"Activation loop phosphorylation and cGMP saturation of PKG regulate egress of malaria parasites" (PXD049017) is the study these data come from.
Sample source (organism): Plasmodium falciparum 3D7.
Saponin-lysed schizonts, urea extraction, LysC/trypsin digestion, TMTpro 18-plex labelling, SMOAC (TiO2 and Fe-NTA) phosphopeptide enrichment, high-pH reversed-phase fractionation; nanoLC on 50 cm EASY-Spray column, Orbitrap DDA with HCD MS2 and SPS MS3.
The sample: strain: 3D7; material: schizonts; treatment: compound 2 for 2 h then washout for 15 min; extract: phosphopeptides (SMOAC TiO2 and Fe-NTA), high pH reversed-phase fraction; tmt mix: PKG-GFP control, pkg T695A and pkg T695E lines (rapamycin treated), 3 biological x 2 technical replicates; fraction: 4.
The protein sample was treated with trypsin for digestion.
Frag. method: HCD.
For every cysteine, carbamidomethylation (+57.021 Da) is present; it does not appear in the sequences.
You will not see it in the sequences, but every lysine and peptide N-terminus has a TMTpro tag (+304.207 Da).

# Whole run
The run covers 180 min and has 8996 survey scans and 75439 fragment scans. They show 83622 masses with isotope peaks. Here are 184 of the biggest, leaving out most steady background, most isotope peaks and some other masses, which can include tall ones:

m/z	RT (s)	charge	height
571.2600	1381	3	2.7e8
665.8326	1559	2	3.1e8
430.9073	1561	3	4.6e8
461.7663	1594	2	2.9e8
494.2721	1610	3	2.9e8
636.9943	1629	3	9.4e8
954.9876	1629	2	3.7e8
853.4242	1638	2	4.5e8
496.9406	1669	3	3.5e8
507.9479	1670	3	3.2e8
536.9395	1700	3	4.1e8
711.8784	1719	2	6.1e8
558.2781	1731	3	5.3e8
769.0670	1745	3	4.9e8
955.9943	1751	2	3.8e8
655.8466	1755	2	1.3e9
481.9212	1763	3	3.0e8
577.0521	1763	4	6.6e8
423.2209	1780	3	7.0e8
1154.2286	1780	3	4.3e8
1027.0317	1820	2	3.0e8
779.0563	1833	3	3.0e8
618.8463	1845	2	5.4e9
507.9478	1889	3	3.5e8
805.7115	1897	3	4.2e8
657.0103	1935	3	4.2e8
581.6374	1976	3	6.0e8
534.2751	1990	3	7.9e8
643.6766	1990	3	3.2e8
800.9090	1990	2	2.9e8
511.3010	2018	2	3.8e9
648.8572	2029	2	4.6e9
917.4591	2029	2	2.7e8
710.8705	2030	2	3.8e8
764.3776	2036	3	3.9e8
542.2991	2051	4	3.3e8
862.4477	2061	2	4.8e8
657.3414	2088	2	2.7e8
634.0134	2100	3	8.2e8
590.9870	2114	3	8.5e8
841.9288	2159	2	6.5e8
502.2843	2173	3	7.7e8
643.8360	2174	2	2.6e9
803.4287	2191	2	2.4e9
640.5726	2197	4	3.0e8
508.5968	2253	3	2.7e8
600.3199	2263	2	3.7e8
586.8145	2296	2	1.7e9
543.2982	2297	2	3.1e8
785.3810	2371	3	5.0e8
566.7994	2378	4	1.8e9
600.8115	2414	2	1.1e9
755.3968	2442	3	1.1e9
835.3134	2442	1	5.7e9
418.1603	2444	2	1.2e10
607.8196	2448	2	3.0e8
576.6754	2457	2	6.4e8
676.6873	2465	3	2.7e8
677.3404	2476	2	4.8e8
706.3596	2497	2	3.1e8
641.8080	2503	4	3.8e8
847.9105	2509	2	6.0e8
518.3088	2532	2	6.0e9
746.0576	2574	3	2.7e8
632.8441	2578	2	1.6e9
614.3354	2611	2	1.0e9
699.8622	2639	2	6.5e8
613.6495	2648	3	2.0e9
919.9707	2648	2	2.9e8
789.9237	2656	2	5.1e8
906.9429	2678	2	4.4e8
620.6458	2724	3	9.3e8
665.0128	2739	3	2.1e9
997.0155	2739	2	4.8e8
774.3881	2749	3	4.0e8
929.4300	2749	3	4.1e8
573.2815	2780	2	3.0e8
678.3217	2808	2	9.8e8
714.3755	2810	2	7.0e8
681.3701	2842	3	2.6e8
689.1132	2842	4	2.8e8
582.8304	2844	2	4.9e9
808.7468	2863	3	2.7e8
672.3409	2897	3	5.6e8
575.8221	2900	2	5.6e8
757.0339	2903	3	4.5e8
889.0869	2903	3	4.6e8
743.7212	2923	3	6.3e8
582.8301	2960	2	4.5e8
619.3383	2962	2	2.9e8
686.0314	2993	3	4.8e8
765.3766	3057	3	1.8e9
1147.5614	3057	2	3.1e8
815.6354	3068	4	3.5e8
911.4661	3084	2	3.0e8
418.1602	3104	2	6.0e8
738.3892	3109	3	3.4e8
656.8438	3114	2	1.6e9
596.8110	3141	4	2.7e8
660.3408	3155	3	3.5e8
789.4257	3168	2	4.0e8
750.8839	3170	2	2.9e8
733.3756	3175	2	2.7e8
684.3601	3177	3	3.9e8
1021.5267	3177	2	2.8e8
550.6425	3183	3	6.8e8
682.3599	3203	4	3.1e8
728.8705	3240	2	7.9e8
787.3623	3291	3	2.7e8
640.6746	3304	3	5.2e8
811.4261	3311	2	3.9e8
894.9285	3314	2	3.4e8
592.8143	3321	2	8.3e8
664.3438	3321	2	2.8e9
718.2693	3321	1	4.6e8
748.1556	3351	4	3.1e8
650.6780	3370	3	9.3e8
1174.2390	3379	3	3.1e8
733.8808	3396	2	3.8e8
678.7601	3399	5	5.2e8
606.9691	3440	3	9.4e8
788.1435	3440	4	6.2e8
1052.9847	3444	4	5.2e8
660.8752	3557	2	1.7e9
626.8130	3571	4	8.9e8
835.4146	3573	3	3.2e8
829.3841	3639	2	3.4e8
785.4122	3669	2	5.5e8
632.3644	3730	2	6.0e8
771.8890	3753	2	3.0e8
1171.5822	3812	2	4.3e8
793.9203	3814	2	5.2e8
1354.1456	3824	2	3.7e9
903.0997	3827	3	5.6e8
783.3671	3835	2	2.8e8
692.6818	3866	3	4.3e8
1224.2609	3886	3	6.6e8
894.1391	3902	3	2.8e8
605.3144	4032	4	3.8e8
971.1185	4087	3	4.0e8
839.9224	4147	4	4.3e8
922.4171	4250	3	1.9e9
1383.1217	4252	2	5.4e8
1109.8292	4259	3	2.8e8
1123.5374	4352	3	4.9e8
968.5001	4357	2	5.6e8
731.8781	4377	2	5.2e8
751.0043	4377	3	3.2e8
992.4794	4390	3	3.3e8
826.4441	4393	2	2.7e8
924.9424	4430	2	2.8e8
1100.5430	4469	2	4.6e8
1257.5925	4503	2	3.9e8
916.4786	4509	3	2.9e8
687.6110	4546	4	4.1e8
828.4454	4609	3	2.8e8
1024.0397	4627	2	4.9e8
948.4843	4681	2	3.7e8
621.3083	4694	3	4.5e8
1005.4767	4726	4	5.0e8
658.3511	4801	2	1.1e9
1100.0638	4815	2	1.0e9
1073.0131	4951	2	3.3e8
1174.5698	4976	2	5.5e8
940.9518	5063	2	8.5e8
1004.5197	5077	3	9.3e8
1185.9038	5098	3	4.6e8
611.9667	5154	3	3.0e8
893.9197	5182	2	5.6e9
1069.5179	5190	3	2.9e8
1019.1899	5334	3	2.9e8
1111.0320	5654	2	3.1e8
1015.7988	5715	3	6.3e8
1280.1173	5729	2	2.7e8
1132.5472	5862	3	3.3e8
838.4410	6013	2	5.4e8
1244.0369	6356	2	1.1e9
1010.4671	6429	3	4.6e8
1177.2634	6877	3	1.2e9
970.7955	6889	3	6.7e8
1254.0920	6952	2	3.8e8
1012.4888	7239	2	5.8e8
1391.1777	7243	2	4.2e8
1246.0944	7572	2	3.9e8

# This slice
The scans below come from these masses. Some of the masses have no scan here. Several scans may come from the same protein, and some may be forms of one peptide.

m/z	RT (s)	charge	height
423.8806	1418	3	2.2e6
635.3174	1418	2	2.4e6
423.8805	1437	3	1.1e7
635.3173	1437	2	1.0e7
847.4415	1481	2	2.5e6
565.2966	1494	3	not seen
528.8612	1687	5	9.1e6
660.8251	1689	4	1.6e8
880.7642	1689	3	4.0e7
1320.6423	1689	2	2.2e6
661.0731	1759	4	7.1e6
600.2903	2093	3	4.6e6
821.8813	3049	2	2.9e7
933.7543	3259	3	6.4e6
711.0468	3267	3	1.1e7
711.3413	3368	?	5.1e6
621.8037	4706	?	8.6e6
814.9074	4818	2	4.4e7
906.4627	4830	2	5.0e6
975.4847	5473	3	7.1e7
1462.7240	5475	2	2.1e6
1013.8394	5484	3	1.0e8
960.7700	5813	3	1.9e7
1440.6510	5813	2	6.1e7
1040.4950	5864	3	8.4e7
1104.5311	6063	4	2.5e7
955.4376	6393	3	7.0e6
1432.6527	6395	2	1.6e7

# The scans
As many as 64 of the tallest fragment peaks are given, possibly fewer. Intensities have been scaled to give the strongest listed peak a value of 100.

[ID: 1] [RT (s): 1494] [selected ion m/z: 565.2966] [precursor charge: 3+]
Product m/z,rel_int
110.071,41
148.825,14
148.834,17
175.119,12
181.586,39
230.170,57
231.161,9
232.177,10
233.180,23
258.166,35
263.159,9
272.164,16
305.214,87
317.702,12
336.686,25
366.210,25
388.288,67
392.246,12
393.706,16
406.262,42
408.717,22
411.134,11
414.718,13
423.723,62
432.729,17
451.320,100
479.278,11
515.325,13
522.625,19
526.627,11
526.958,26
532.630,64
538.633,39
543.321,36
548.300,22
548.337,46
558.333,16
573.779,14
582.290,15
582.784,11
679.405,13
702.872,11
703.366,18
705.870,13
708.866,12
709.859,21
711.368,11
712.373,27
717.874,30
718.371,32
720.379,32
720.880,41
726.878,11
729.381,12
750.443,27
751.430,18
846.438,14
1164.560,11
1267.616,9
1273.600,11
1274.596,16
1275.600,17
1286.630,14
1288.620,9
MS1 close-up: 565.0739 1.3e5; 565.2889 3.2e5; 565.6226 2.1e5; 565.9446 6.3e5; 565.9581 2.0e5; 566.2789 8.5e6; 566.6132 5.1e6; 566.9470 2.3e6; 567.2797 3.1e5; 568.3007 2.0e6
Top candidate: THENNDNNK (99%)
Ions assigned: H immonium = 110.07 | b2-H2O(2+) = 263.16 | b2(2+) = 272.16 | tag ion = 305.21 | b3(2+) = 336.69 | b4(2+) = 393.71 | b1 = 406.26 | y1 = 451.32 | a2 = 515.33 | b2 = 543.32 | y2-NH3 = 548.34 | y3 = 679.41 | y8 = 1288.62

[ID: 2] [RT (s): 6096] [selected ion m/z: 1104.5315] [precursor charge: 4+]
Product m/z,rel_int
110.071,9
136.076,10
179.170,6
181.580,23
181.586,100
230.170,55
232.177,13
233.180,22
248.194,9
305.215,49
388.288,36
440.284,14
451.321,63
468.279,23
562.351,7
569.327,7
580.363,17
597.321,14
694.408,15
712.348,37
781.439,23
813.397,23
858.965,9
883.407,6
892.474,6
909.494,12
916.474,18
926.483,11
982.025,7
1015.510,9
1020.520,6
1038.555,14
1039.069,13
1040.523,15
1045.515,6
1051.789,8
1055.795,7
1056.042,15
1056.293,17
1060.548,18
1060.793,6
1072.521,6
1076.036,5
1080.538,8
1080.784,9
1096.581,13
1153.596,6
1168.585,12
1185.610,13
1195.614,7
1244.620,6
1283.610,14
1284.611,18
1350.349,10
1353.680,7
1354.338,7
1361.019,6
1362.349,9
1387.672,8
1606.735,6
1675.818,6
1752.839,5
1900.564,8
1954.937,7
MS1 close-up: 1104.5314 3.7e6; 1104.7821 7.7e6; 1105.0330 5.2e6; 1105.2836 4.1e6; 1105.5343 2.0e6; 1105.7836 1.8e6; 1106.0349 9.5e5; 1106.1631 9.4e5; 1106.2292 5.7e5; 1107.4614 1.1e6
Top candidate: YEDTINQDKDT(ph)DDIS(ph)FKEFEQSNEK (99%)
Ions assigned: Y immonium = 136.08 | tag ion = 305.22 | a1 = 440.28 | y1 = 451.32 | b1 = 468.28 | y2-H2O = 562.35 | a2 = 569.33 | y2 = 580.36 | b2 = 597.32 | y3 = 694.41 | b3 = 712.35 | y4 = 781.44 | b4 = 813.40 | y5-NH3 = 892.47 | y5 = 909.49 | b5 = 926.48 | y11-H3PO4(2+) = 982.03 | b6 = 1040.52 | b13-H3PO4(2+) = 1072.52 | y14-H3PO4(2+) = 1153.60 | b7 = 1168.59 | y7 = 1185.61 | b8 = 1283.61 | b8 13C = 1284.61

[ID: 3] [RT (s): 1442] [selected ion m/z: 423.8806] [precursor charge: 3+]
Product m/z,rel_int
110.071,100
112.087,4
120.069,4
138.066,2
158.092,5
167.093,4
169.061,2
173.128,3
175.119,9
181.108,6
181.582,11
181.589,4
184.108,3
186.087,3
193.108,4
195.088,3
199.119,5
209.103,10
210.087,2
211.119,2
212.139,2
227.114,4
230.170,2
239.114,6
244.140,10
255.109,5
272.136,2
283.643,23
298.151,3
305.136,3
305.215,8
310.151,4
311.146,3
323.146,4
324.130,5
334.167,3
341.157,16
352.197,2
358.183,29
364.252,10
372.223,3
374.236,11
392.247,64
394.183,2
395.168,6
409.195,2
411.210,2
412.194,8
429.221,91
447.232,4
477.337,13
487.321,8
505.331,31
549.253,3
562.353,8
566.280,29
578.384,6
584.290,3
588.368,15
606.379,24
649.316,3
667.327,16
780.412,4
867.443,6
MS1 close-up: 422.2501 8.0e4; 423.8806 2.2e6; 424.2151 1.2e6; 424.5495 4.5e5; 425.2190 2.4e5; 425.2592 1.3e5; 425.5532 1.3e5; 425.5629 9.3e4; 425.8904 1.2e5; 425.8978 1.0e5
Top candidate: SLTHANS(ph)R (99%)
Ions assigned: H immonium = 110.07 | R-NH3 immonium = 112.09 | y1-NH3 = 158.09 | y1 = 175.12 | internal-HA-CO = 181.11 | internal-AN = 186.09 | internal-HA = 209.10 | internal-TH-CO = 211.12 | internal-TH = 239.11 | y2-H3PO4 = 244.14 | y5-H3PO4(2+) = 283.64 | tag ion = 305.22 | internal-THA = 310.15 | internal-HAN = 323.15 | y6-H3PO4(2+) = 334.17 | internal-LTH = 352.20 | y3-H3PO4 = 358.18 | a1 = 364.25 | b4(2+) = 372.22 | b1 = 392.25 | y4-H3PO4 = 429.22 | a2 = 477.34 | b2-H2O = 487.32 | b2 = 505.33 | y5-H3PO4 = 566.28 | a3 = 578.38 | b3-H2O = 588.37 | b3 = 606.38 | y6-H3PO4 = 667.33 | y7-H3PO4 = 780.41

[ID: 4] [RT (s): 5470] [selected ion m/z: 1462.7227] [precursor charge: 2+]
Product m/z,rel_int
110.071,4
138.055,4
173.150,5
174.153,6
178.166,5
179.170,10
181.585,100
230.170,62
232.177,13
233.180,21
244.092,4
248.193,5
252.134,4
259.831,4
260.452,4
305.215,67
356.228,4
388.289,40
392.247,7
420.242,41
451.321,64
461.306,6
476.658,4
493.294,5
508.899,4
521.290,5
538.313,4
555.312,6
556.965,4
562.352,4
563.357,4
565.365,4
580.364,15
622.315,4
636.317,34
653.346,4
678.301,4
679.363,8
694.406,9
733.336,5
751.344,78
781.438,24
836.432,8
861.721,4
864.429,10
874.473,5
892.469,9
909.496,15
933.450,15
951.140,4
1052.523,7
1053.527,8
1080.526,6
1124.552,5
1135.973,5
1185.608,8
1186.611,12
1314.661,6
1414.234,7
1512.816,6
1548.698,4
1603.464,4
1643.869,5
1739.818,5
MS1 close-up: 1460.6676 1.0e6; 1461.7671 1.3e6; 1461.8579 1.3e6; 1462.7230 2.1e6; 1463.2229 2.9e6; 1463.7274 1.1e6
Compared with scan 2, the neutral mass is about 1490.67 Da lighter. The peaks in common include that scan's y1, y2, y3, y4, y5 and y7.
Top candidate: DTDDIS(ph)FKEFEQSNEK (99%)
Ions assigned: internal-NE = 244.09 | tag ion = 305.22 | a1 = 392.25 | b1 = 420.24 | y1 = 451.32 | a2 = 493.29 | b2 = 521.29 | y2-H2O = 562.35 | y2 = 580.36 | b3 = 636.32 | y3 = 694.41 | b4-H2O = 733.34 | b4 = 751.34 | y4 = 781.44 | a5 = 836.43 | b5 = 864.43 | y5-NH3 = 892.47 | y5 = 909.50 | b6-H3PO4 = 933.45 | b7-H3PO4 = 1080.53 | y7 = 1185.61 | y8 = 1314.66 | b8-H3PO4 = 1512.82

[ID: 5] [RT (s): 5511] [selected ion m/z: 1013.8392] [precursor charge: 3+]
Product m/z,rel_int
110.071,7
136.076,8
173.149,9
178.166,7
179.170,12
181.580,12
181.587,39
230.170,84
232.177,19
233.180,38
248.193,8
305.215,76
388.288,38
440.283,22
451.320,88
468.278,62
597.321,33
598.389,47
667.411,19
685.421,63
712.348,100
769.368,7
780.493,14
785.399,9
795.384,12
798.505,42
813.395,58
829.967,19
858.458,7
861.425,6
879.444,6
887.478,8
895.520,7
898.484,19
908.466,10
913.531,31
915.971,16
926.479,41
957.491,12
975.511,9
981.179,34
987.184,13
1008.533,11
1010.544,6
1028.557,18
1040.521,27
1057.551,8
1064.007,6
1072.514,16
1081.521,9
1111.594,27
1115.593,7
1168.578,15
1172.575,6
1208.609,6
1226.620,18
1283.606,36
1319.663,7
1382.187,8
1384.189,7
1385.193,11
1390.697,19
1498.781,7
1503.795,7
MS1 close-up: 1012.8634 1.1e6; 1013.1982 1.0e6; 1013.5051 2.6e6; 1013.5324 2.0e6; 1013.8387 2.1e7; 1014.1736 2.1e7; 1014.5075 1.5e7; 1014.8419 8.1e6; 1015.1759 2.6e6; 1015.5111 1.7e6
Compared with scan 2, this peptide measures about 1375.60 Da lighter. Shared peaks include scan 2's b2, b3, b4, b5, b6, b7, b8 and y1.
Top candidate: YEDTINQDKDT(ph)DDISFK (99%)
Ions assigned: Y immonium = 136.08 | tag ion = 305.22 | a1 = 440.28 | y1 = 451.32 | b1 = 468.28 | b2 = 597.32 | y2 = 598.39 | y3-H2O = 667.41 | y3 = 685.42 | b3 = 712.35 | y4-H2O = 780.49 | a4 = 785.40 | b4-H2O = 795.38 | y4 = 798.51 | b4 = 813.40 | y9-H3PO4(2+) = 829.97 | b9(2+) = 858.46 | y10-H3PO4(2+) = 887.48 | y5-H2O = 895.52 | a5 = 898.48 | b5-H2O = 908.47 | y5 = 913.53 | b10(2+) = 915.97 | b5 = 926.48 | b11-H3PO4(2+) = 957.49 | p-H3PO4(3+) = 981.18 | y12-H3PO4(2+) = 1008.53 | y6-H2O = 1010.54 | y6 = 1028.56 | b6 = 1040.52 | b13-H3PO4(2+) = 1072.51 | y7-H3PO4 = 1111.59 | y14-H3PO4(2+) = 1115.59 | b7 = 1168.58 | b15-H3PO4(2+) = 1172.58 | y8-H3PO4 = 1226.62 | b8 = 1283.61

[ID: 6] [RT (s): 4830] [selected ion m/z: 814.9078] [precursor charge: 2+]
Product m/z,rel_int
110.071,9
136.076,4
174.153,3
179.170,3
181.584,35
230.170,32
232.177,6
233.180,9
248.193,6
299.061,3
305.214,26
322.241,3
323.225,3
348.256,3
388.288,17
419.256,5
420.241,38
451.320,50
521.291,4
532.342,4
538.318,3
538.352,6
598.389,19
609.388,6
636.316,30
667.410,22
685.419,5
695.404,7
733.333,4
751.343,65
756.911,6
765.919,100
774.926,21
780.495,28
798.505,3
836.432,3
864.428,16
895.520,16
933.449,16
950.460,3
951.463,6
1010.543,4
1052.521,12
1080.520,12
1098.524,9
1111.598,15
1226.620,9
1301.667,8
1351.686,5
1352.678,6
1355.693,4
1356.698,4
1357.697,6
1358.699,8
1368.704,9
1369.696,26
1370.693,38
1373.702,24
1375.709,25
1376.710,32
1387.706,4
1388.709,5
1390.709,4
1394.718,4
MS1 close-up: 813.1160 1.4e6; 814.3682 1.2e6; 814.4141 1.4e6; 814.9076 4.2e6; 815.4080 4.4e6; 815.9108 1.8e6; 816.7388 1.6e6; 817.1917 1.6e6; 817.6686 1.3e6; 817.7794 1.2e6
Compared with scan 4, the neutral mass is about 1295.63 Da lighter. Shared peaks include scan 4's b1, b2, b3, b4, b5 and y1.
Top candidate: DTDDIS(ph)FK (99%)
Ions assigned: tag ion = 305.21 | b1 = 420.24 | y1 = 451.32 | b2 = 521.29 | y2 = 598.39 | b3 = 636.32 | y3-H3PO4 = 667.41 | b4-H2O = 733.33 | b4 = 751.34 | p-H3PO4(2+) = 765.92 | y4-H3PO4 = 780.50 | a5 = 836.43 | b5 = 864.43 | y5-H3PO4 = 895.52 | b6-H3PO4 = 933.45 | y6-H3PO4 = 1010.54 | b7-H3PO4 = 1080.52 | y7-H3PO4 = 1111.60

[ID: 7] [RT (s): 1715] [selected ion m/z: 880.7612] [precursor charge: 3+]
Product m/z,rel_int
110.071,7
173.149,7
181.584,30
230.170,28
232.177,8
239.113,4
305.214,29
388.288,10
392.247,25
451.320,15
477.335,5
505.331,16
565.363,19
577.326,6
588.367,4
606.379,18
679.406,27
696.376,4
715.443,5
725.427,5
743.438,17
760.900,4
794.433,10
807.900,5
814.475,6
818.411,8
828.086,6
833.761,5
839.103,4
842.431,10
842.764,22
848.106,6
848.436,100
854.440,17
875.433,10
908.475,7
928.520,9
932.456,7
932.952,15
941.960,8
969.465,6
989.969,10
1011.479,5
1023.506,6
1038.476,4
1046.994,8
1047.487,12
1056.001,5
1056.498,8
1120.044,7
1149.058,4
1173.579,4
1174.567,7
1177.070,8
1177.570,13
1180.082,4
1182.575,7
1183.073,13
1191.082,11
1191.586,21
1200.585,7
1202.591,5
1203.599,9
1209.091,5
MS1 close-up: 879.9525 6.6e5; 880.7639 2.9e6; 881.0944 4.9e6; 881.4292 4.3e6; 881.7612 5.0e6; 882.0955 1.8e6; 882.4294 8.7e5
Compared with scan 3, this peptide measures about 1370.64 Da heavier. Recurring here: scan 3's b1, b2 and b3.
Top candidate: SLTHANS(ph)RTHENNDNNK (90%); or SLTHANSRT(ph)HENNDNNK (10%)
The peaks do not settle the modification site.
Ions assigned (top candidate): H immonium = 110.07 | tag ion = 305.21 | b1 = 392.25 | y1 = 451.32 | a2 = 477.34 | b2 = 505.33 | y2 = 565.36 | b8-H3PO4(2+) = 577.33 | b3-H2O = 588.37 | b3 = 606.38 | y3 = 679.41 | b10-H3PO4(2+) = 696.38 | a4 = 715.44 | b4-H2O = 725.43 | b4 = 743.44 | b11-H3PO4(2+) = 760.90 | y4 = 794.43 | y11-H3PO4(2+) = 807.90 | b5 = 814.48 | p-H3PO4(3+) = 848.11 | y5 = 908.48 | b6 = 928.52 | b14-H3PO4(2+) = 932.46 | b14-H3PO4(2+) 13C = 932.95

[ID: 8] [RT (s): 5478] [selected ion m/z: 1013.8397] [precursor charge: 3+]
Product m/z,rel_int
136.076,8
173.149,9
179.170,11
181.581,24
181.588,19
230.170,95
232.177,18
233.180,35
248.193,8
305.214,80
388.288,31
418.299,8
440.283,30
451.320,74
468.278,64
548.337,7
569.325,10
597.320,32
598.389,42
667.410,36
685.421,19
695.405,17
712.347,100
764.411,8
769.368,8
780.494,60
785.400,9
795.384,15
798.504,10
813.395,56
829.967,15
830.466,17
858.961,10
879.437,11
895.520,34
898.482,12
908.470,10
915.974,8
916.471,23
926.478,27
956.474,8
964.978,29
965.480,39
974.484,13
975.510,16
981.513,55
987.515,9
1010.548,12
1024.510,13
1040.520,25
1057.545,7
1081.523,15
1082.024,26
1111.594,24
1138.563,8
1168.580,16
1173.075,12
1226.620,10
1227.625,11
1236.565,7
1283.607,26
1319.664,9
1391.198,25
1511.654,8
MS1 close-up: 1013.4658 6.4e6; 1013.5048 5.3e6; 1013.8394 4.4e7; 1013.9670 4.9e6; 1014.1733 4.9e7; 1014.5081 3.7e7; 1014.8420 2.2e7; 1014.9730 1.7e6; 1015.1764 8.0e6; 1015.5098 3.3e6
The same precursor as scan 5. A modification may sit on another residue here, which would move the fragments between the two sites. The peaks in common include scan 5's b4, b5, b6, b7, b8, b10(2+), y1 and y2.
Top candidate: YEDTINQDKDTDDIS(ph)FK (99%)
Ions assigned: Y immonium = 136.08 | tag ion = 305.21 | a1 = 440.28 | y1 = 451.32 | b1 = 468.28 | internal-DK = 548.34 | a2 = 569.33 | b2 = 597.32 | y2 = 598.39 | y3-H3PO4 = 667.41 | b3 = 712.35 | internal-DKDT = 764.41 | y4-H3PO4 = 780.49 | a4 = 785.40 | b4-H2O = 795.38 | b4 = 813.40 | y9-H3PO4(2+) = 829.97 | y9-H3PO4(2+) 13C = 830.47 | y5-H3PO4 = 895.52 | a5 = 898.48 | b5-H2O = 908.47 | b10(2+) = 915.97 | b5 = 926.48 | y6-H3PO4 = 1010.55 | b6 = 1040.52 | b13(2+) = 1081.52 | b13(2+) 13C = 1082.02 | y7-H3PO4 = 1111.59 | b7 = 1168.58 | y8-H3PO4 = 1226.62 | y8-H3PO4 13C = 1227.63 | b8 = 1283.61

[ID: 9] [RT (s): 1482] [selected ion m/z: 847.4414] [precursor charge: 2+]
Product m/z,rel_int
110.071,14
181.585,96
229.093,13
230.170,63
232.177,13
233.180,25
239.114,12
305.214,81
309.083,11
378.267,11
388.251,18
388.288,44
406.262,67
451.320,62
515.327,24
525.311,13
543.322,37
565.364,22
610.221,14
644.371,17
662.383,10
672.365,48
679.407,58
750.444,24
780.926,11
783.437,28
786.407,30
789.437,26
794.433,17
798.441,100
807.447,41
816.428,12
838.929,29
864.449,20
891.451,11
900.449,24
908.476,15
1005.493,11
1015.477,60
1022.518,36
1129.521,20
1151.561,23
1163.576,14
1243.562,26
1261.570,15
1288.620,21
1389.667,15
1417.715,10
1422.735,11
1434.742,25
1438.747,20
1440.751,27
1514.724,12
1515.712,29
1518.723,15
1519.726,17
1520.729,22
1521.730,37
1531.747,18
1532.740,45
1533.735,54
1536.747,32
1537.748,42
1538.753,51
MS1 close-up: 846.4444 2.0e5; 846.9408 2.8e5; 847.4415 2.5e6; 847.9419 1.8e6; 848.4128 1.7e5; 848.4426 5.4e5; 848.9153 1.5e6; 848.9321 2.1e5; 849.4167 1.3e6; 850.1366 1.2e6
Same neutral mass as scan 1, at another charge and at about the same time. The peaks in common include scan 1's b1, b2, y1, y3 and y8.
Top candidate: THENNDNNK (99%)
Ions assigned: H immonium = 110.07 | tag ion = 305.21 | a1 = 378.27 | b1 = 406.26 | y1 = 451.32 | a2 = 515.33 | b2-H2O = 525.31 | b2 = 543.32 | y2 = 565.36 | a3 = 644.37 | y3-NH3 = 662.38 | b3 = 672.37 | y3 = 679.41 | b4 = 786.41 | y4 = 794.43 | p-NH3(2+) = 838.93 | y5-NH3 = 891.45 | b5 = 900.45 | y5 = 908.48 | y6-NH3 = 1005.49 | b6 = 1015.48 | y6 = 1022.52 | b7 = 1129.52 | y7 = 1151.56 | b8 = 1243.56 | y8 = 1288.62

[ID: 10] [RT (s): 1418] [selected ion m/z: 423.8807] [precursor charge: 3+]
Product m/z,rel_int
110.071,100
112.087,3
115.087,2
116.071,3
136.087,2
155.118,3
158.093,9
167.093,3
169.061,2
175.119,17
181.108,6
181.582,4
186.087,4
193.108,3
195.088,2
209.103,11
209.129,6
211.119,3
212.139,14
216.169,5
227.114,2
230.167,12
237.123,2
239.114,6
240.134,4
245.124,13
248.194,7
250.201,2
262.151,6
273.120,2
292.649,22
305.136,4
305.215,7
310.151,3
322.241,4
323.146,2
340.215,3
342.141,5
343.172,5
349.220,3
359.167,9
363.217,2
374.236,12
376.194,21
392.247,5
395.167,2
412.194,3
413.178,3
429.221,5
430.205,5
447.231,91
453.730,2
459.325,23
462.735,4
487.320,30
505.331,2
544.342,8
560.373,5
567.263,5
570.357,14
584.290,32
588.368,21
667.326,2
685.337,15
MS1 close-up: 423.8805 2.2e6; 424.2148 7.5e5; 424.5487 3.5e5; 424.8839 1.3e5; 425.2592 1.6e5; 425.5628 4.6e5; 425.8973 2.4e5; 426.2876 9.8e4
Top candidate: S(ph)LTHANSR (85%); or SLT(ph)HANSR (15%)
The peaks do not settle the modification site.
Ions assigned (top candidate): H immonium = 110.07 | R-NH3 immonium = 112.09 | y1-NH3 = 158.09 | y1 = 175.12 | internal-HA-CO = 181.11 | internal-AN = 186.09 | internal-HA = 209.10 | internal-TH-CO = 211.12 | internal-TH = 239.11 | y2-NH3 = 245.12 | y2 = 262.15 | internal-ANS = 273.12 | y5(2+) = 292.65 | tag ion = 305.22 | internal-THA = 310.15 | internal-HAN = 323.15 | y6(2+) = 343.17 | y3-NH3 = 359.17 | b4-H3PO4(2+) = 363.22 | y3 = 376.19 | y4-H2O = 429.22 | y4-NH3 = 430.21 | y4 = 447.23 | b2-H3PO4 = 487.32 | y5-NH3 = 567.26 | y5 = 584.29 | b3-H3PO4 = 588.37 | y6-H2O = 667.33 | y6 = 685.34

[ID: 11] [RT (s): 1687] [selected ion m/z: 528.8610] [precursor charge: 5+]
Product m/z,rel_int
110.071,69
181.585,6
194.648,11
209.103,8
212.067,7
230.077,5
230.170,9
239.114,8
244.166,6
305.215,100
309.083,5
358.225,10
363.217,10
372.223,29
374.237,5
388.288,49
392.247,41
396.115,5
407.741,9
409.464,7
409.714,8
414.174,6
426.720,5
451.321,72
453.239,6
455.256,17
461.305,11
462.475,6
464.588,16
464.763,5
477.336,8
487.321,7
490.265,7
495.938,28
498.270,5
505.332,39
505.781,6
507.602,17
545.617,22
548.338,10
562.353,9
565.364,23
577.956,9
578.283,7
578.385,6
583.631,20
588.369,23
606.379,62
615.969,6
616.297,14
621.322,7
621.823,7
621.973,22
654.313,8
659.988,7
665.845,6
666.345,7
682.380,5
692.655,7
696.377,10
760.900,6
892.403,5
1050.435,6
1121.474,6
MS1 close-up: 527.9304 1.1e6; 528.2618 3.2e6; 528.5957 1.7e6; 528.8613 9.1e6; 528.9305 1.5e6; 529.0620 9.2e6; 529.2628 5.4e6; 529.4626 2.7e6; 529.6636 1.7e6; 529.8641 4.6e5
Same neutral mass as scan 7, in a different charge state and at about the same time. Recurring here: scan 7's b1, b2, b3, y1 and y2.
Top candidate: SLTHANS(ph)RTHENNDNNK (60%); or SLTHANSRT(ph)HENNDNNK (40%)
The peaks do not settle the modification site.
Ions assigned (top candidate): H immonium = 110.07 | internal-HA = 209.10 | internal-ND = 230.08 | internal-TH = 239.11 | tag ion = 305.22 | b4-H2O(2+) = 363.22 | b4(2+) = 372.22 | b1 = 392.25 | b5(2+) = 407.74 | y1 = 451.32 | b6(2+) = 464.76 | a2 = 477.34 | b2-H2O = 487.32 | b2 = 505.33 | y2-NH3 = 548.34 | y2 = 565.36 | a3 = 578.39 | b3-H2O = 588.37 | b3 = 606.38 | b10-H3PO4(2+) = 696.38 | b11-H3PO4(2+) = 760.90

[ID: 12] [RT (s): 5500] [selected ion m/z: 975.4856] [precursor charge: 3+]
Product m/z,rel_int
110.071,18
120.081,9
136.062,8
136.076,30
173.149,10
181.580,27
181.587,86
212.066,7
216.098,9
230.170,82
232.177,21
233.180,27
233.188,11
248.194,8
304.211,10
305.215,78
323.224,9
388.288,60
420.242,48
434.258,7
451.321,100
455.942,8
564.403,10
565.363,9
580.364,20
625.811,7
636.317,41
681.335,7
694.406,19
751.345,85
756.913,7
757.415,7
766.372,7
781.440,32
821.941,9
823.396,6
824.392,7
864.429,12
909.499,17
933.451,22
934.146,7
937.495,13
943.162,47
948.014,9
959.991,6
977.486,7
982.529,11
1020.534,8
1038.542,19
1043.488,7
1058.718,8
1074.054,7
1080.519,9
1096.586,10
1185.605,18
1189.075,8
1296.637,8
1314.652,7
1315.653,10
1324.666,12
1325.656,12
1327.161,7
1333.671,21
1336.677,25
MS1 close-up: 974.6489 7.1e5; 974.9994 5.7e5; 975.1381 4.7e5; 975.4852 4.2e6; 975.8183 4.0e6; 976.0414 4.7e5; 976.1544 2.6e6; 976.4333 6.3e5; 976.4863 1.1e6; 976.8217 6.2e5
The same neutral mass as scan 4, at another charge. Shared peaks include that scan's b5, y1, y2, y3, y4, y5, y7 and y8.
Top candidate: DTDDIS(ph)FKEFEQSNEK (99%)
Ions assigned: F immonium = 120.08 | tag ion = 305.22 | b1 = 420.24 | y1 = 451.32 | y2 = 580.36 | b3 = 636.32 | y3 = 694.41 | b4 = 751.35 | b8-H3PO4(2+) = 756.91 | b8-H3PO4(2+) 13C = 757.42 | y4 = 781.44 | b5 = 864.43 | y5 = 909.50 | b6-H3PO4 = 933.45 | y6-H2O = 1020.53 | y6 = 1038.54 | b7-H3PO4 = 1080.52 | y7 = 1185.61 | y8-H2O = 1296.64 | y8 = 1314.65 | y8 13C = 1315.65

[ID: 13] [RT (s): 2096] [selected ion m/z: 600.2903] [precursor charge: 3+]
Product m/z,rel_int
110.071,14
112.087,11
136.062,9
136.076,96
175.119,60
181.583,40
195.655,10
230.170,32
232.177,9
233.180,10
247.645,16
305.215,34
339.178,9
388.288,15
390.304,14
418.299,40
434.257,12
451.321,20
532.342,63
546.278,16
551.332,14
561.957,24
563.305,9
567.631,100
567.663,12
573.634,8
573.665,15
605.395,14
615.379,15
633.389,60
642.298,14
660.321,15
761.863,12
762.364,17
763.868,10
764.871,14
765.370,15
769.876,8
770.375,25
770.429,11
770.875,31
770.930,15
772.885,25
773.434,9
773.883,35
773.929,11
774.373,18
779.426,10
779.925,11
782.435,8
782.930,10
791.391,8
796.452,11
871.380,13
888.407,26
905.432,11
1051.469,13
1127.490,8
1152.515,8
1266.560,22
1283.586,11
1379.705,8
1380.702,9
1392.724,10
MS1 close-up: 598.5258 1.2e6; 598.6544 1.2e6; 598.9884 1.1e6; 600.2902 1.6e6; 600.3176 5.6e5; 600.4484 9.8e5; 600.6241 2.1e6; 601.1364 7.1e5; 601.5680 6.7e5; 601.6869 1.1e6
Top candidate: INTYNNNS(ph)YRR (99%)
Ions assigned: R-NH3 immonium = 112.09 | Y immonium = 136.08 | y1 = 175.12 | y3(2+) = 247.65 | tag ion = 305.22 | y5-H3PO4(2+) = 339.18 | a1 = 390.30 | b1 = 418.30 | b2 = 532.34 | y4-H3PO4 = 563.31 | p-H3PO4(3+) = 567.63 | a3 = 605.40 | b3-H2O = 615.38 | b3 = 633.39 | y10-H3PO4(2+) = 642.30 | b4-NH3 = 779.43 | y6-H3PO4 = 791.39 | b4 = 796.45 | y7-H3PO4 = 905.43 | y10-H3PO4 = 1283.59

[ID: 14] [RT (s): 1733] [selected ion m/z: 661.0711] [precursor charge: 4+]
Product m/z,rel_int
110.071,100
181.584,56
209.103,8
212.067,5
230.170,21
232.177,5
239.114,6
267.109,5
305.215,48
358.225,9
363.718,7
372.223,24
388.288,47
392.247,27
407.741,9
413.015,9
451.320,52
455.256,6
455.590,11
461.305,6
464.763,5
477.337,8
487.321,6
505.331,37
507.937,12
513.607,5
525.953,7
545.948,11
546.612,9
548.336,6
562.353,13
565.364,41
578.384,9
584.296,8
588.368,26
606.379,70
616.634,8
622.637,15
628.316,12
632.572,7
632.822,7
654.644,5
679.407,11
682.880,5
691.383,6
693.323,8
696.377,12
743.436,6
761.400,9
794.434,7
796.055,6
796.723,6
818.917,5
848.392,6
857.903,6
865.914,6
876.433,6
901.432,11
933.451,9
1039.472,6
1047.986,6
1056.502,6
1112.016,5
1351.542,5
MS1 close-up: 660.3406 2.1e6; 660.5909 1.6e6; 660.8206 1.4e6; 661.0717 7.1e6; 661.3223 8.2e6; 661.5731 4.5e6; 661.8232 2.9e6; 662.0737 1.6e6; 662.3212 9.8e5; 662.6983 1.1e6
Top candidate: SLTHANSRT(ph)HENN(deam)DNNK (40%); or SLTHANSRT(ph)HEN(deam)NDNNK (30%); or SLTHANS(ph)RTHENNDNNK as its M+1 isotope (15%); or SLTHANSRT(ph)HENNDNNK as its M+1 isotope (5%)
Ions assigned (top candidate): H immonium = 110.07 | internal-HA = 209.10 | internal-TH = 239.11 | internal-HE = 267.11 | tag ion = 305.22 | b4(2+) = 372.22 | b1 = 392.25 | b5(2+) = 407.74 | y1 = 451.32 | b6(2+) = 464.76 | a2 = 477.34 | b2-H2O = 487.32 | b2 = 505.33 | y2-NH3 = 548.34 | y2 = 565.36 | a3 = 578.38 | b3-H2O = 588.37 | b3 = 606.38 | y3 = 679.41 | b10-H3PO4(2+) = 696.38 | b4 = 743.44 | y4 = 794.43 | b12-H2O(2+) = 857.90

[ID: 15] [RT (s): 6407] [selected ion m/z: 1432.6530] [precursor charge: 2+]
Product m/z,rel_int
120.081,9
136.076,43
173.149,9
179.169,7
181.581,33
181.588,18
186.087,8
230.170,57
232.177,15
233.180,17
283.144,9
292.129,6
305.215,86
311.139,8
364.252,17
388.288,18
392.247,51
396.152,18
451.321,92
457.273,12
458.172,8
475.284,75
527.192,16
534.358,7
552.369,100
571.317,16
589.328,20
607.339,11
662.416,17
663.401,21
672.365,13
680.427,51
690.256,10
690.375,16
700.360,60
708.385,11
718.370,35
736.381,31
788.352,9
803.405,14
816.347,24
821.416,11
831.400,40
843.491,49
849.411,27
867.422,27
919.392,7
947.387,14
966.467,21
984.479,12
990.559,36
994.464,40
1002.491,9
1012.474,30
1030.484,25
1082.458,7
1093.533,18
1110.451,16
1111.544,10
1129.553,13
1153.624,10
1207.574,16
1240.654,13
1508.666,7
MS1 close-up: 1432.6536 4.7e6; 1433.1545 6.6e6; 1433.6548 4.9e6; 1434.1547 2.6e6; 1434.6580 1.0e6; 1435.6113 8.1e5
Top candidate: ST(ph)NEMYVNADDSYFYQTK (90%); or S(ph)TNEMYVNADDSYFYQTK (10%)
The peaks do not settle the modification site.
Ions assigned (top candidate): F immonium = 120.08 | Y immonium = 136.08 | internal-NA = 186.09 | internal-YF-CO = 283.14 | internal-YQ = 292.13 | tag ion = 305.22 | internal-YF = 311.14 | a1 = 364.25 | b1 = 392.25 | y1 = 451.32 | b2-H3PO4 = 475.28 | y2-H2O = 534.36 | y2 = 552.37 | b3-H3PO4 = 589.33 | y3-H2O = 662.42 | y3-NH3 = 663.40 | y3 = 680.43 | b4-H3PO4 = 718.37 | a4 = 788.35 | b4 = 816.35 | y4 = 843.49 | b5-H3PO4 = 849.41 | a5 = 919.39 | b5 = 947.39 | y5 = 990.56 | b6-H3PO4 = 1012.47 | a6 = 1082.46 | b6 = 1110.45 | b7-H3PO4 = 1111.54 | y6 = 1153.62 | y7 = 1240.65

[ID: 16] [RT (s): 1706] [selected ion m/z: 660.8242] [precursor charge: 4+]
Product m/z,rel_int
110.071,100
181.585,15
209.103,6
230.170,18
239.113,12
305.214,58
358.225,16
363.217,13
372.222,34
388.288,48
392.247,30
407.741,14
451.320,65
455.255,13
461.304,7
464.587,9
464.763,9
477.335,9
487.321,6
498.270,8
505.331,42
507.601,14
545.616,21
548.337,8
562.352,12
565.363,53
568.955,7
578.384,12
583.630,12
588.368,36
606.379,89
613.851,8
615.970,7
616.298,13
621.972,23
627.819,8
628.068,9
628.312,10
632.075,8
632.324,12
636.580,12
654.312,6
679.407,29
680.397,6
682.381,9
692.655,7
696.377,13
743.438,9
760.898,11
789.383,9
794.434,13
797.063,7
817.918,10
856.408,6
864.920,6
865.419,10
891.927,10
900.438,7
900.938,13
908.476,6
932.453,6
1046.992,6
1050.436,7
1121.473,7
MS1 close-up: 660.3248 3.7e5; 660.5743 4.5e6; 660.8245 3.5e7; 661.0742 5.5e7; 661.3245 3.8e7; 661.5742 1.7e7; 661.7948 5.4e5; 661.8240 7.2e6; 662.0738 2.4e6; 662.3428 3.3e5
Same neutral mass as scan 7, in a different charge state and at about the same time. Recurring here: scan 7's b2, b3, b4, y1, y2, y3, y4 and y5.
Top candidate: SLTHANS(ph)RTHENNDNNK (50%); or SLTHANSRT(ph)HENNDNNK (45%)
The peaks do not settle the modification site.
Ions assigned (top candidate): H immonium = 110.07 | internal-HA = 209.10 | internal-TH = 239.11 | tag ion = 305.21 | b4-H2O(2+) = 363.22 | b4(2+) = 372.22 | b1 = 392.25 | b5(2+) = 407.74 | y1 = 451.32 | b6(2+) = 464.76 | a2 = 477.34 | b2-H2O = 487.32 | b2 = 505.33 | y2-NH3 = 548.34 | y2 = 565.36 | a3 = 578.38 | b3-H2O = 588.37 | b3 = 606.38 | y3 = 679.41 | b10-H3PO4(2+) = 696.38 | b4 = 743.44 | b11-H3PO4(2+) = 760.90 | y4 = 794.43 | b12-H3PO4(2+) = 817.92 | y12-H3PO4(2+) = 864.92 | y12-H3PO4(2+) 13C = 865.42 | y13-H3PO4(2+) = 900.44 | y13-H3PO4(2+) 13C = 900.94 | y5 = 908.48 | b14-H3PO4(2+) = 932.45

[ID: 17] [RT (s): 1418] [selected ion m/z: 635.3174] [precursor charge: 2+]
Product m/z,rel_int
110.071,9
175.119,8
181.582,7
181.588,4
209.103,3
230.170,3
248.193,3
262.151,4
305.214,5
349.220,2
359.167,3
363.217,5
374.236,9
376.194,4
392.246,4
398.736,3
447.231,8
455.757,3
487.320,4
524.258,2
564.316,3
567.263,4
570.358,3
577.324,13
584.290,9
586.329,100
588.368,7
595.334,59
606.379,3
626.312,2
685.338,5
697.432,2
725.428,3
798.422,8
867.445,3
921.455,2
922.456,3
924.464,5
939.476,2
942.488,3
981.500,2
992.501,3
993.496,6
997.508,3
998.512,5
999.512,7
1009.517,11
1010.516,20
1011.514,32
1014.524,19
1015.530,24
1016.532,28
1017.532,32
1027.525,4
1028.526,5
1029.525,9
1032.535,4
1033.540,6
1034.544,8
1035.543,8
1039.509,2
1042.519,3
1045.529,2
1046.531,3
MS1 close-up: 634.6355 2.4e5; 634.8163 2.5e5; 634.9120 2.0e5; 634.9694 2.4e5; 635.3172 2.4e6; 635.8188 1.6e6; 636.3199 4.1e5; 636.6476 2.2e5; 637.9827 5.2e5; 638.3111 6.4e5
Same neutral mass as scan 10, in a different charge state and at about the same time. Recurring here: that scan's y1, y2, y3, y4, y5 and y6.
Top candidate: S(ph)LTHANSR (99%)
Ions assigned: H immonium = 110.07 | y1 = 175.12 | y2 = 262.15 | tag ion = 305.21 | y3-NH3 = 359.17 | b4-H3PO4(2+) = 363.22 | y3 = 376.19 | b5-H3PO4(2+) = 398.74 | y4 = 447.23 | b6-H3PO4(2+) = 455.76 | b2-H3PO4 = 487.32 | y5-NH3 = 567.26 | y5 = 584.29 | p-H3PO4(2+) = 586.33 | b3-H3PO4 = 588.37 | p-H2O(2+) = 626.31 | y6 = 685.34 | b4-H3PO4 = 725.43 | y7 = 798.42

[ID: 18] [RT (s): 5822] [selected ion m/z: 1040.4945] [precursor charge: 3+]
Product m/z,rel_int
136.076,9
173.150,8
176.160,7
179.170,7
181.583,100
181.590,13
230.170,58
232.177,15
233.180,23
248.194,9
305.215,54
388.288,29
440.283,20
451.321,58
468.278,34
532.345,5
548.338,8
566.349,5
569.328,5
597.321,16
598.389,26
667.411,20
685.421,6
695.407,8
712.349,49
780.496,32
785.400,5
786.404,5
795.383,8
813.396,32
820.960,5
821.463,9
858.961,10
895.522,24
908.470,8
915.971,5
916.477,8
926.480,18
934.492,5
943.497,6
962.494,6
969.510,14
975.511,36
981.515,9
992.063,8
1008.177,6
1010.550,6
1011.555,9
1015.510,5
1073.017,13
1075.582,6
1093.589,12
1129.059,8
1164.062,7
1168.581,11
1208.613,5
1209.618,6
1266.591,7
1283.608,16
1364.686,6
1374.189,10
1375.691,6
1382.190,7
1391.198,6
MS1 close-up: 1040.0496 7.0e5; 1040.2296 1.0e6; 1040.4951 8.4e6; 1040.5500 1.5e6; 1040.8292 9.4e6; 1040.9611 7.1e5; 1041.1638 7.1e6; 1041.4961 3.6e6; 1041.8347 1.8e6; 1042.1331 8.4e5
Compared with scan 8, the neutral mass is about 79.96 Da heavier. Recurring here: scan 8's b3, b4, b5, b7, b8, b10(2+), y1 and y2.
Top candidate: YEDTINQDKDT(ph)DDIS(ph)FK (99%)
Ions assigned: Y immonium = 136.08 | tag ion = 305.22 | a1 = 440.28 | y1 = 451.32 | b1 = 468.28 | internal-DK = 548.34 | a2 = 569.33 | b2 = 597.32 | y2 = 598.39 | y3-H3PO4 = 667.41 | b3 = 712.35 | y4-H3PO4 = 780.50 | a4 = 785.40 | b4-H2O = 795.38 | b4 = 813.40 | y5-H3PO4 = 895.52 | b5-H2O = 908.47 | b10(2+) = 915.97 | b10(2+) 13C = 916.48 | b5 = 926.48 | y6-H3PO4 = 1010.55 | b14-H3PO4(2+) = 1129.06 | b7 = 1168.58 | b8-NH3 = 1266.59 | b8 = 1283.61

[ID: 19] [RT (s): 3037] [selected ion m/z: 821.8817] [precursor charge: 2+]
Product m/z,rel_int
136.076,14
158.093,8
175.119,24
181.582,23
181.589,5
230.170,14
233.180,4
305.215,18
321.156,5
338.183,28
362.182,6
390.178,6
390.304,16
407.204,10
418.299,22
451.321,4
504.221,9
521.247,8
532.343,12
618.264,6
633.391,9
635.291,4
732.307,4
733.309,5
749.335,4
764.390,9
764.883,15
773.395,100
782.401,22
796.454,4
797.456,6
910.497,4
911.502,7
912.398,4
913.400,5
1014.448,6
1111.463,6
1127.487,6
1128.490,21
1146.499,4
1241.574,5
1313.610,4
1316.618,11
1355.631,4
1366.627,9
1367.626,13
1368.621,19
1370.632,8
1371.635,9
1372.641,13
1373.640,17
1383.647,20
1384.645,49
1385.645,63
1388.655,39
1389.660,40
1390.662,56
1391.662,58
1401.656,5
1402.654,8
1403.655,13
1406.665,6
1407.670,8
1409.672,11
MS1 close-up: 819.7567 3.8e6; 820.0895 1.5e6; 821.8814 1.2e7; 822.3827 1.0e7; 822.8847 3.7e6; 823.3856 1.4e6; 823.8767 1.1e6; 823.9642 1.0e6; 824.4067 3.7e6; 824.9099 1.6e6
Relative to scan 13, this peptide measures about 156.10 Da lighter. The peaks in common include that scan's b1, b2, b3, b4 and y1.
Top candidate: INTYNNNS(ph)YR (99%)
Ions assigned: Y immonium = 136.08 | y1-NH3 = 158.09 | y1 = 175.12 | tag ion = 305.22 | y2-NH3 = 321.16 | y2 = 338.18 | a1 = 390.30 | y3-H3PO4 = 407.20 | b1 = 418.30 | y4-H3PO4 = 521.25 | b2 = 532.34 | b3 = 633.39 | y5-H3PO4 = 635.29 | y6-H3PO4 = 749.34 | b4 = 796.45 | b5 = 910.50 | y7-H3PO4 = 912.40 | y9-H3PO4 = 1127.49

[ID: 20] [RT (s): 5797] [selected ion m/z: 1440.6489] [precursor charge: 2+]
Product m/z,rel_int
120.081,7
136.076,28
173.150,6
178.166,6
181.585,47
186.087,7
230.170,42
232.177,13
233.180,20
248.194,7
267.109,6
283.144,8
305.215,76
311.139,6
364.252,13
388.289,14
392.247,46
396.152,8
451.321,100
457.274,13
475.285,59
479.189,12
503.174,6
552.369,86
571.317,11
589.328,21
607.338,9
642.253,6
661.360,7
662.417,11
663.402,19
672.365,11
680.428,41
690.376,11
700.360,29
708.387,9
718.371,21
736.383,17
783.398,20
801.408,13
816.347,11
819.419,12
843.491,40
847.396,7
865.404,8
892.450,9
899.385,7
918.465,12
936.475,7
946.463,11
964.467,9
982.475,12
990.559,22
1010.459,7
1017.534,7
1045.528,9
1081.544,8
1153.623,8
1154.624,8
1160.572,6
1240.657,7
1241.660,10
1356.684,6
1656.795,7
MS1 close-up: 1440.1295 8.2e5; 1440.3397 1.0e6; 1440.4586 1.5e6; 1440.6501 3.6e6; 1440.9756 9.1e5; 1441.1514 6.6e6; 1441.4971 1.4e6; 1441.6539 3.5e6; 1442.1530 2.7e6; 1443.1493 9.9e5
Against scan 15, this peptide measures about 15.99 Da heavier. Recurring here: that scan's b4, y1, y2, y3, y4, y5, y6 and y7.
Top candidate: ST(ph)NEM(ox)YVNADDSYFYQTK (85%); or S(ph)TNEM(ox)YVNADDSYFYQTK (15%)
The peaks do not settle the modification site.
Ions assigned (top candidate): F immonium = 120.08 | Y immonium = 136.08 | internal-NA = 186.09 | internal-YF-CO = 283.14 | tag ion = 305.22 | internal-YF = 311.14 | a1 = 364.25 | b1 = 392.25 | y1 = 451.32 | b2-H3PO4 = 475.29 | y2 = 552.37 | b3-H3PO4 = 589.33 | y3-H2O = 662.42 | y3-NH3 = 663.40 | y3 = 680.43 | b4-H3PO4 = 718.37 | b4 = 816.35 | y4 = 843.49 | b5-H3PO4 = 865.40 | b5-CH4SO = 899.39 | y5 = 990.56 | y6 = 1153.62 | y6 13C = 1154.62 | y7 = 1240.66 | y7 13C = 1241.66

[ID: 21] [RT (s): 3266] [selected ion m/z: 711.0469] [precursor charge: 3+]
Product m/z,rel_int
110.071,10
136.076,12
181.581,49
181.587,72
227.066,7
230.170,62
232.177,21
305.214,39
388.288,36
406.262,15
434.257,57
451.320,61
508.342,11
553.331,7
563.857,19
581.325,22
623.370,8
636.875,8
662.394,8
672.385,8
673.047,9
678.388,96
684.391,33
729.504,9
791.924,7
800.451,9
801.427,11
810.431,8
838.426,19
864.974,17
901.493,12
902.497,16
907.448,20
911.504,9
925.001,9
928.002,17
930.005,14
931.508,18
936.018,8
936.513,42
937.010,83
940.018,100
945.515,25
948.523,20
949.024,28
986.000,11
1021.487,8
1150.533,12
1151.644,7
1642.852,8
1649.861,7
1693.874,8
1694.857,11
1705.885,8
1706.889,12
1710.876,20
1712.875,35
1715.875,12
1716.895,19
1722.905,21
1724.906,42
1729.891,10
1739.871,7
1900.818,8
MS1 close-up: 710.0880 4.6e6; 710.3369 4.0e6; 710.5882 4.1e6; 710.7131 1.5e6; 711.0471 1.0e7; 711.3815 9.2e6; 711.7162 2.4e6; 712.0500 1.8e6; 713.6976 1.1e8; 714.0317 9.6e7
Top candidate: EFEQS(ph)NEKK (99%)
Ions assigned: tag ion = 305.21 | a1 = 406.26 | b1 = 434.26 | y1 = 451.32 | a2 = 553.33 | y4(2+) = 563.86 | b2 = 581.33 | y6-H3PO4(2+) = 662.39 | p-H3PO4(3+) = 678.39 | b8-H3PO4(2+) = 791.92 | y8-H3PO4(2+) = 800.45 | a4 = 810.43 | b4 = 838.43 | b5-H3PO4 = 907.45 | b6-H3PO4 = 1021.49 | b7-H3PO4 = 1150.53

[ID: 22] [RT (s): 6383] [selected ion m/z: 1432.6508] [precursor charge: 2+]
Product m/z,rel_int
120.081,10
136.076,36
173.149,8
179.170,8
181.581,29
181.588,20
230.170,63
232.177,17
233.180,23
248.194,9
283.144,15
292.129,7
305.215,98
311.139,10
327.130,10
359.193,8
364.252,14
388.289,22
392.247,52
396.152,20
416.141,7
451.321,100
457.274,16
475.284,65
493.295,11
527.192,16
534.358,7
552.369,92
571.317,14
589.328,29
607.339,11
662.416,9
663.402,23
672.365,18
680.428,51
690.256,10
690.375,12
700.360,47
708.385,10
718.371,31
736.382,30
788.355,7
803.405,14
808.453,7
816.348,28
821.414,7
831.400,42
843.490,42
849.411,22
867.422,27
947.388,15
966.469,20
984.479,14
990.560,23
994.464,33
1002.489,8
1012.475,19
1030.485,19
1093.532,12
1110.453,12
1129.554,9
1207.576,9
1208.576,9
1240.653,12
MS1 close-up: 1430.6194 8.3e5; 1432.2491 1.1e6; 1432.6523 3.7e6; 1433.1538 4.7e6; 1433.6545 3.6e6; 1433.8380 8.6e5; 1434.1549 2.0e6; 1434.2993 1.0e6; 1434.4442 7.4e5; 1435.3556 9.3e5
The same precursor as scan 15 and at about the same time. Recurring here: that scan's b5, b6, y1, y2, y3, y4, y5 and y7.
Top candidate: ST(ph)NEMYVNADDSYFYQTK (80%); or S(ph)TNEMYVNADDSYFYQTK (10%); or STNEMYVNADDS(ph)YFYQTK (5%)
The peaks do not settle the modification site.
Ions assigned (top candidate): F immonium = 120.08 | Y immonium = 136.08 | internal-YF-CO = 283.14 | internal-YQ = 292.13 | tag ion = 305.22 | internal-YF = 311.14 | a1 = 364.25 | b1 = 392.25 | internal-NADD = 416.14 | y1 = 451.32 | b2-H3PO4 = 475.28 | y2-H2O = 534.36 | y2 = 552.37 | b3-H3PO4 = 589.33 | y3-H2O = 662.42 | y3-NH3 = 663.40 | y3 = 680.43 | b4-H3PO4 = 718.37 | a4 = 788.36 | b4 = 816.35 | y4 = 843.49 | b5-H3PO4 = 849.41 | b5 = 947.39 | y5 = 990.56 | b6-H3PO4 = 1012.48 | b6 = 1110.45 | y7 = 1240.65

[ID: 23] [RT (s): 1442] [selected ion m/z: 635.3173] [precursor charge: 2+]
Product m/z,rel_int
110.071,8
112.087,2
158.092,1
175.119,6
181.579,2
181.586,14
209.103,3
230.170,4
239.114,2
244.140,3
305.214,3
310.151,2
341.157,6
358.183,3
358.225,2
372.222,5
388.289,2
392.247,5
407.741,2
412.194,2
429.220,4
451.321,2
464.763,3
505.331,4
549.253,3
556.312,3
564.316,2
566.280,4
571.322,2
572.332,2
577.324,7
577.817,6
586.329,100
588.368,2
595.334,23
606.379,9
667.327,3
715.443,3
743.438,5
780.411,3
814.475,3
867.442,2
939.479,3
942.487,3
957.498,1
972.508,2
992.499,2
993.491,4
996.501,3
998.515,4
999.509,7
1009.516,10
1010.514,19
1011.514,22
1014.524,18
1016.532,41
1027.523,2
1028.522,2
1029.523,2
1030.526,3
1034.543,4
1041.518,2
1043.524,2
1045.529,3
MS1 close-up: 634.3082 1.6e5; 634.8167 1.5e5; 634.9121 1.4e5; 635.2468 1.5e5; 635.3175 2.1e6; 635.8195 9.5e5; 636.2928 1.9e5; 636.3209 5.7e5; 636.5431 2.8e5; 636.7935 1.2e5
Same neutral mass as scan 3, at another charge and at about the same time. The peaks in common include that scan's b1, b2, b3, b4(2+) and y1.
Top candidate: SLTHANS(ph)R (99%)
Ions assigned: H immonium = 110.07 | R-NH3 immonium = 112.09 | y1-NH3 = 158.09 | y1 = 175.12 | internal-HA = 209.10 | internal-TH = 239.11 | y2-H3PO4 = 244.14 | tag ion = 305.21 | internal-THA = 310.15 | y3-H3PO4 = 358.18 | b4(2+) = 372.22 | b1 = 392.25 | b5(2+) = 407.74 | y4-H3PO4 = 429.22 | b6(2+) = 464.76 | b2 = 505.33 | y5-H3PO4 = 566.28 | p-H3PO4(2+) = 586.33 | b3-H2O = 588.37 | b3 = 606.38 | y6-H3PO4 = 667.33 | a4 = 715.44 | b4 = 743.44 | y7-H3PO4 = 780.41 | b5 = 814.48

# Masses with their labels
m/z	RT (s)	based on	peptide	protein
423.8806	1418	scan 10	S(ph)LTHANSR (site uncertain)	Protein CINCH (Q9U0K8)
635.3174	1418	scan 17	S(ph)LTHANSR	Protein CINCH (Q9U0K8)
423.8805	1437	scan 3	SLTHANS(ph)R	Protein CINCH (Q9U0K8)
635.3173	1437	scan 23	SLTHANS(ph)R	Protein CINCH (Q9U0K8)
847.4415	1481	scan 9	THENNDNNK	Protein CINCH (Q9U0K8)
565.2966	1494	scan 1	THENNDNNK	Protein CINCH (Q9U0K8)
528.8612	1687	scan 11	SLTHANS(ph)RTHENNDNNK (site uncertain)	Protein CINCH (Q9U0K8)
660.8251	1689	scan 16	SLTHANS(ph)RTHENNDNNK (site uncertain)	Protein CINCH (Q9U0K8)
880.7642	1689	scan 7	SLTHANS(ph)RTHENNDNNK (site uncertain)	Protein CINCH (Q9U0K8)
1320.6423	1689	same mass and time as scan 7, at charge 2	SLTHANS(ph)RTHENNDNNK (site uncertain)	Protein CINCH (Q9U0K8)
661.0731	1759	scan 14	SLTHANSRT(ph)HENN(deam)DNNK (modification uncertain)	Protein CINCH (Q9U0K8)
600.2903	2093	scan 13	INTYNNNS(ph)YRR	Protein CINCH (Q9U0K8)
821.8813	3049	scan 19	INTYNNNS(ph)YR	Protein CINCH (Q9U0K8)
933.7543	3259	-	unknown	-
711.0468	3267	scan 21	EFEQS(ph)NEKK	Protein CINCH (Q9U0K8)
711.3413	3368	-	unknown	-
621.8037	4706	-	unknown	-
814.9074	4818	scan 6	DTDDIS(ph)FK	Protein CINCH (Q9U0K8)
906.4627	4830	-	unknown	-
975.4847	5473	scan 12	DTDDIS(ph)FKEFEQSNEK	Protein CINCH (Q9U0K8)
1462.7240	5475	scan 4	DTDDIS(ph)FKEFEQSNEK	Protein CINCH (Q9U0K8)
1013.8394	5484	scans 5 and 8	YEDTINQDKDT(ph)DDISFK	Protein CINCH (Q9U0K8)
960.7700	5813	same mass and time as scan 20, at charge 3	ST(ph)NEM(ox)YVNADDSYFYQTK (site uncertain)	Protein CINCH (Q9U0K8)
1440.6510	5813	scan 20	ST(ph)NEM(ox)YVNADDSYFYQTK (site uncertain)	Protein CINCH (Q9U0K8)
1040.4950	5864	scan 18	YEDTINQDKDT(ph)DDIS(ph)FK	Protein CINCH (Q9U0K8)
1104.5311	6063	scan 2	YEDTINQDKDT(ph)DDIS(ph)FKEFEQSNEK	Protein CINCH (Q9U0K8)
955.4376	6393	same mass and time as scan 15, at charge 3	ST(ph)NEMYVNADDSYFYQTK (site uncertain)	Protein CINCH (Q9U0K8)
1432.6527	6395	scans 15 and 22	ST(ph)NEMYVNADDSYFYQTK (site uncertain)	Protein CINCH (Q9U0K8)

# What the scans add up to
- Scans 1, 2, 3, 4, 5, 6, 7, 8, 9, 10, 11, 12, 13, 14, 15, 16, 17, 18, 19, 20, 21, 22 and 23: 11 peptides of Protein CINCH (PF3D7_0407800, Q9U0K8). These scans cover residues 1561-1577, 1659-1684, 1688-1698 and 1700-1717 of its 1960 residues.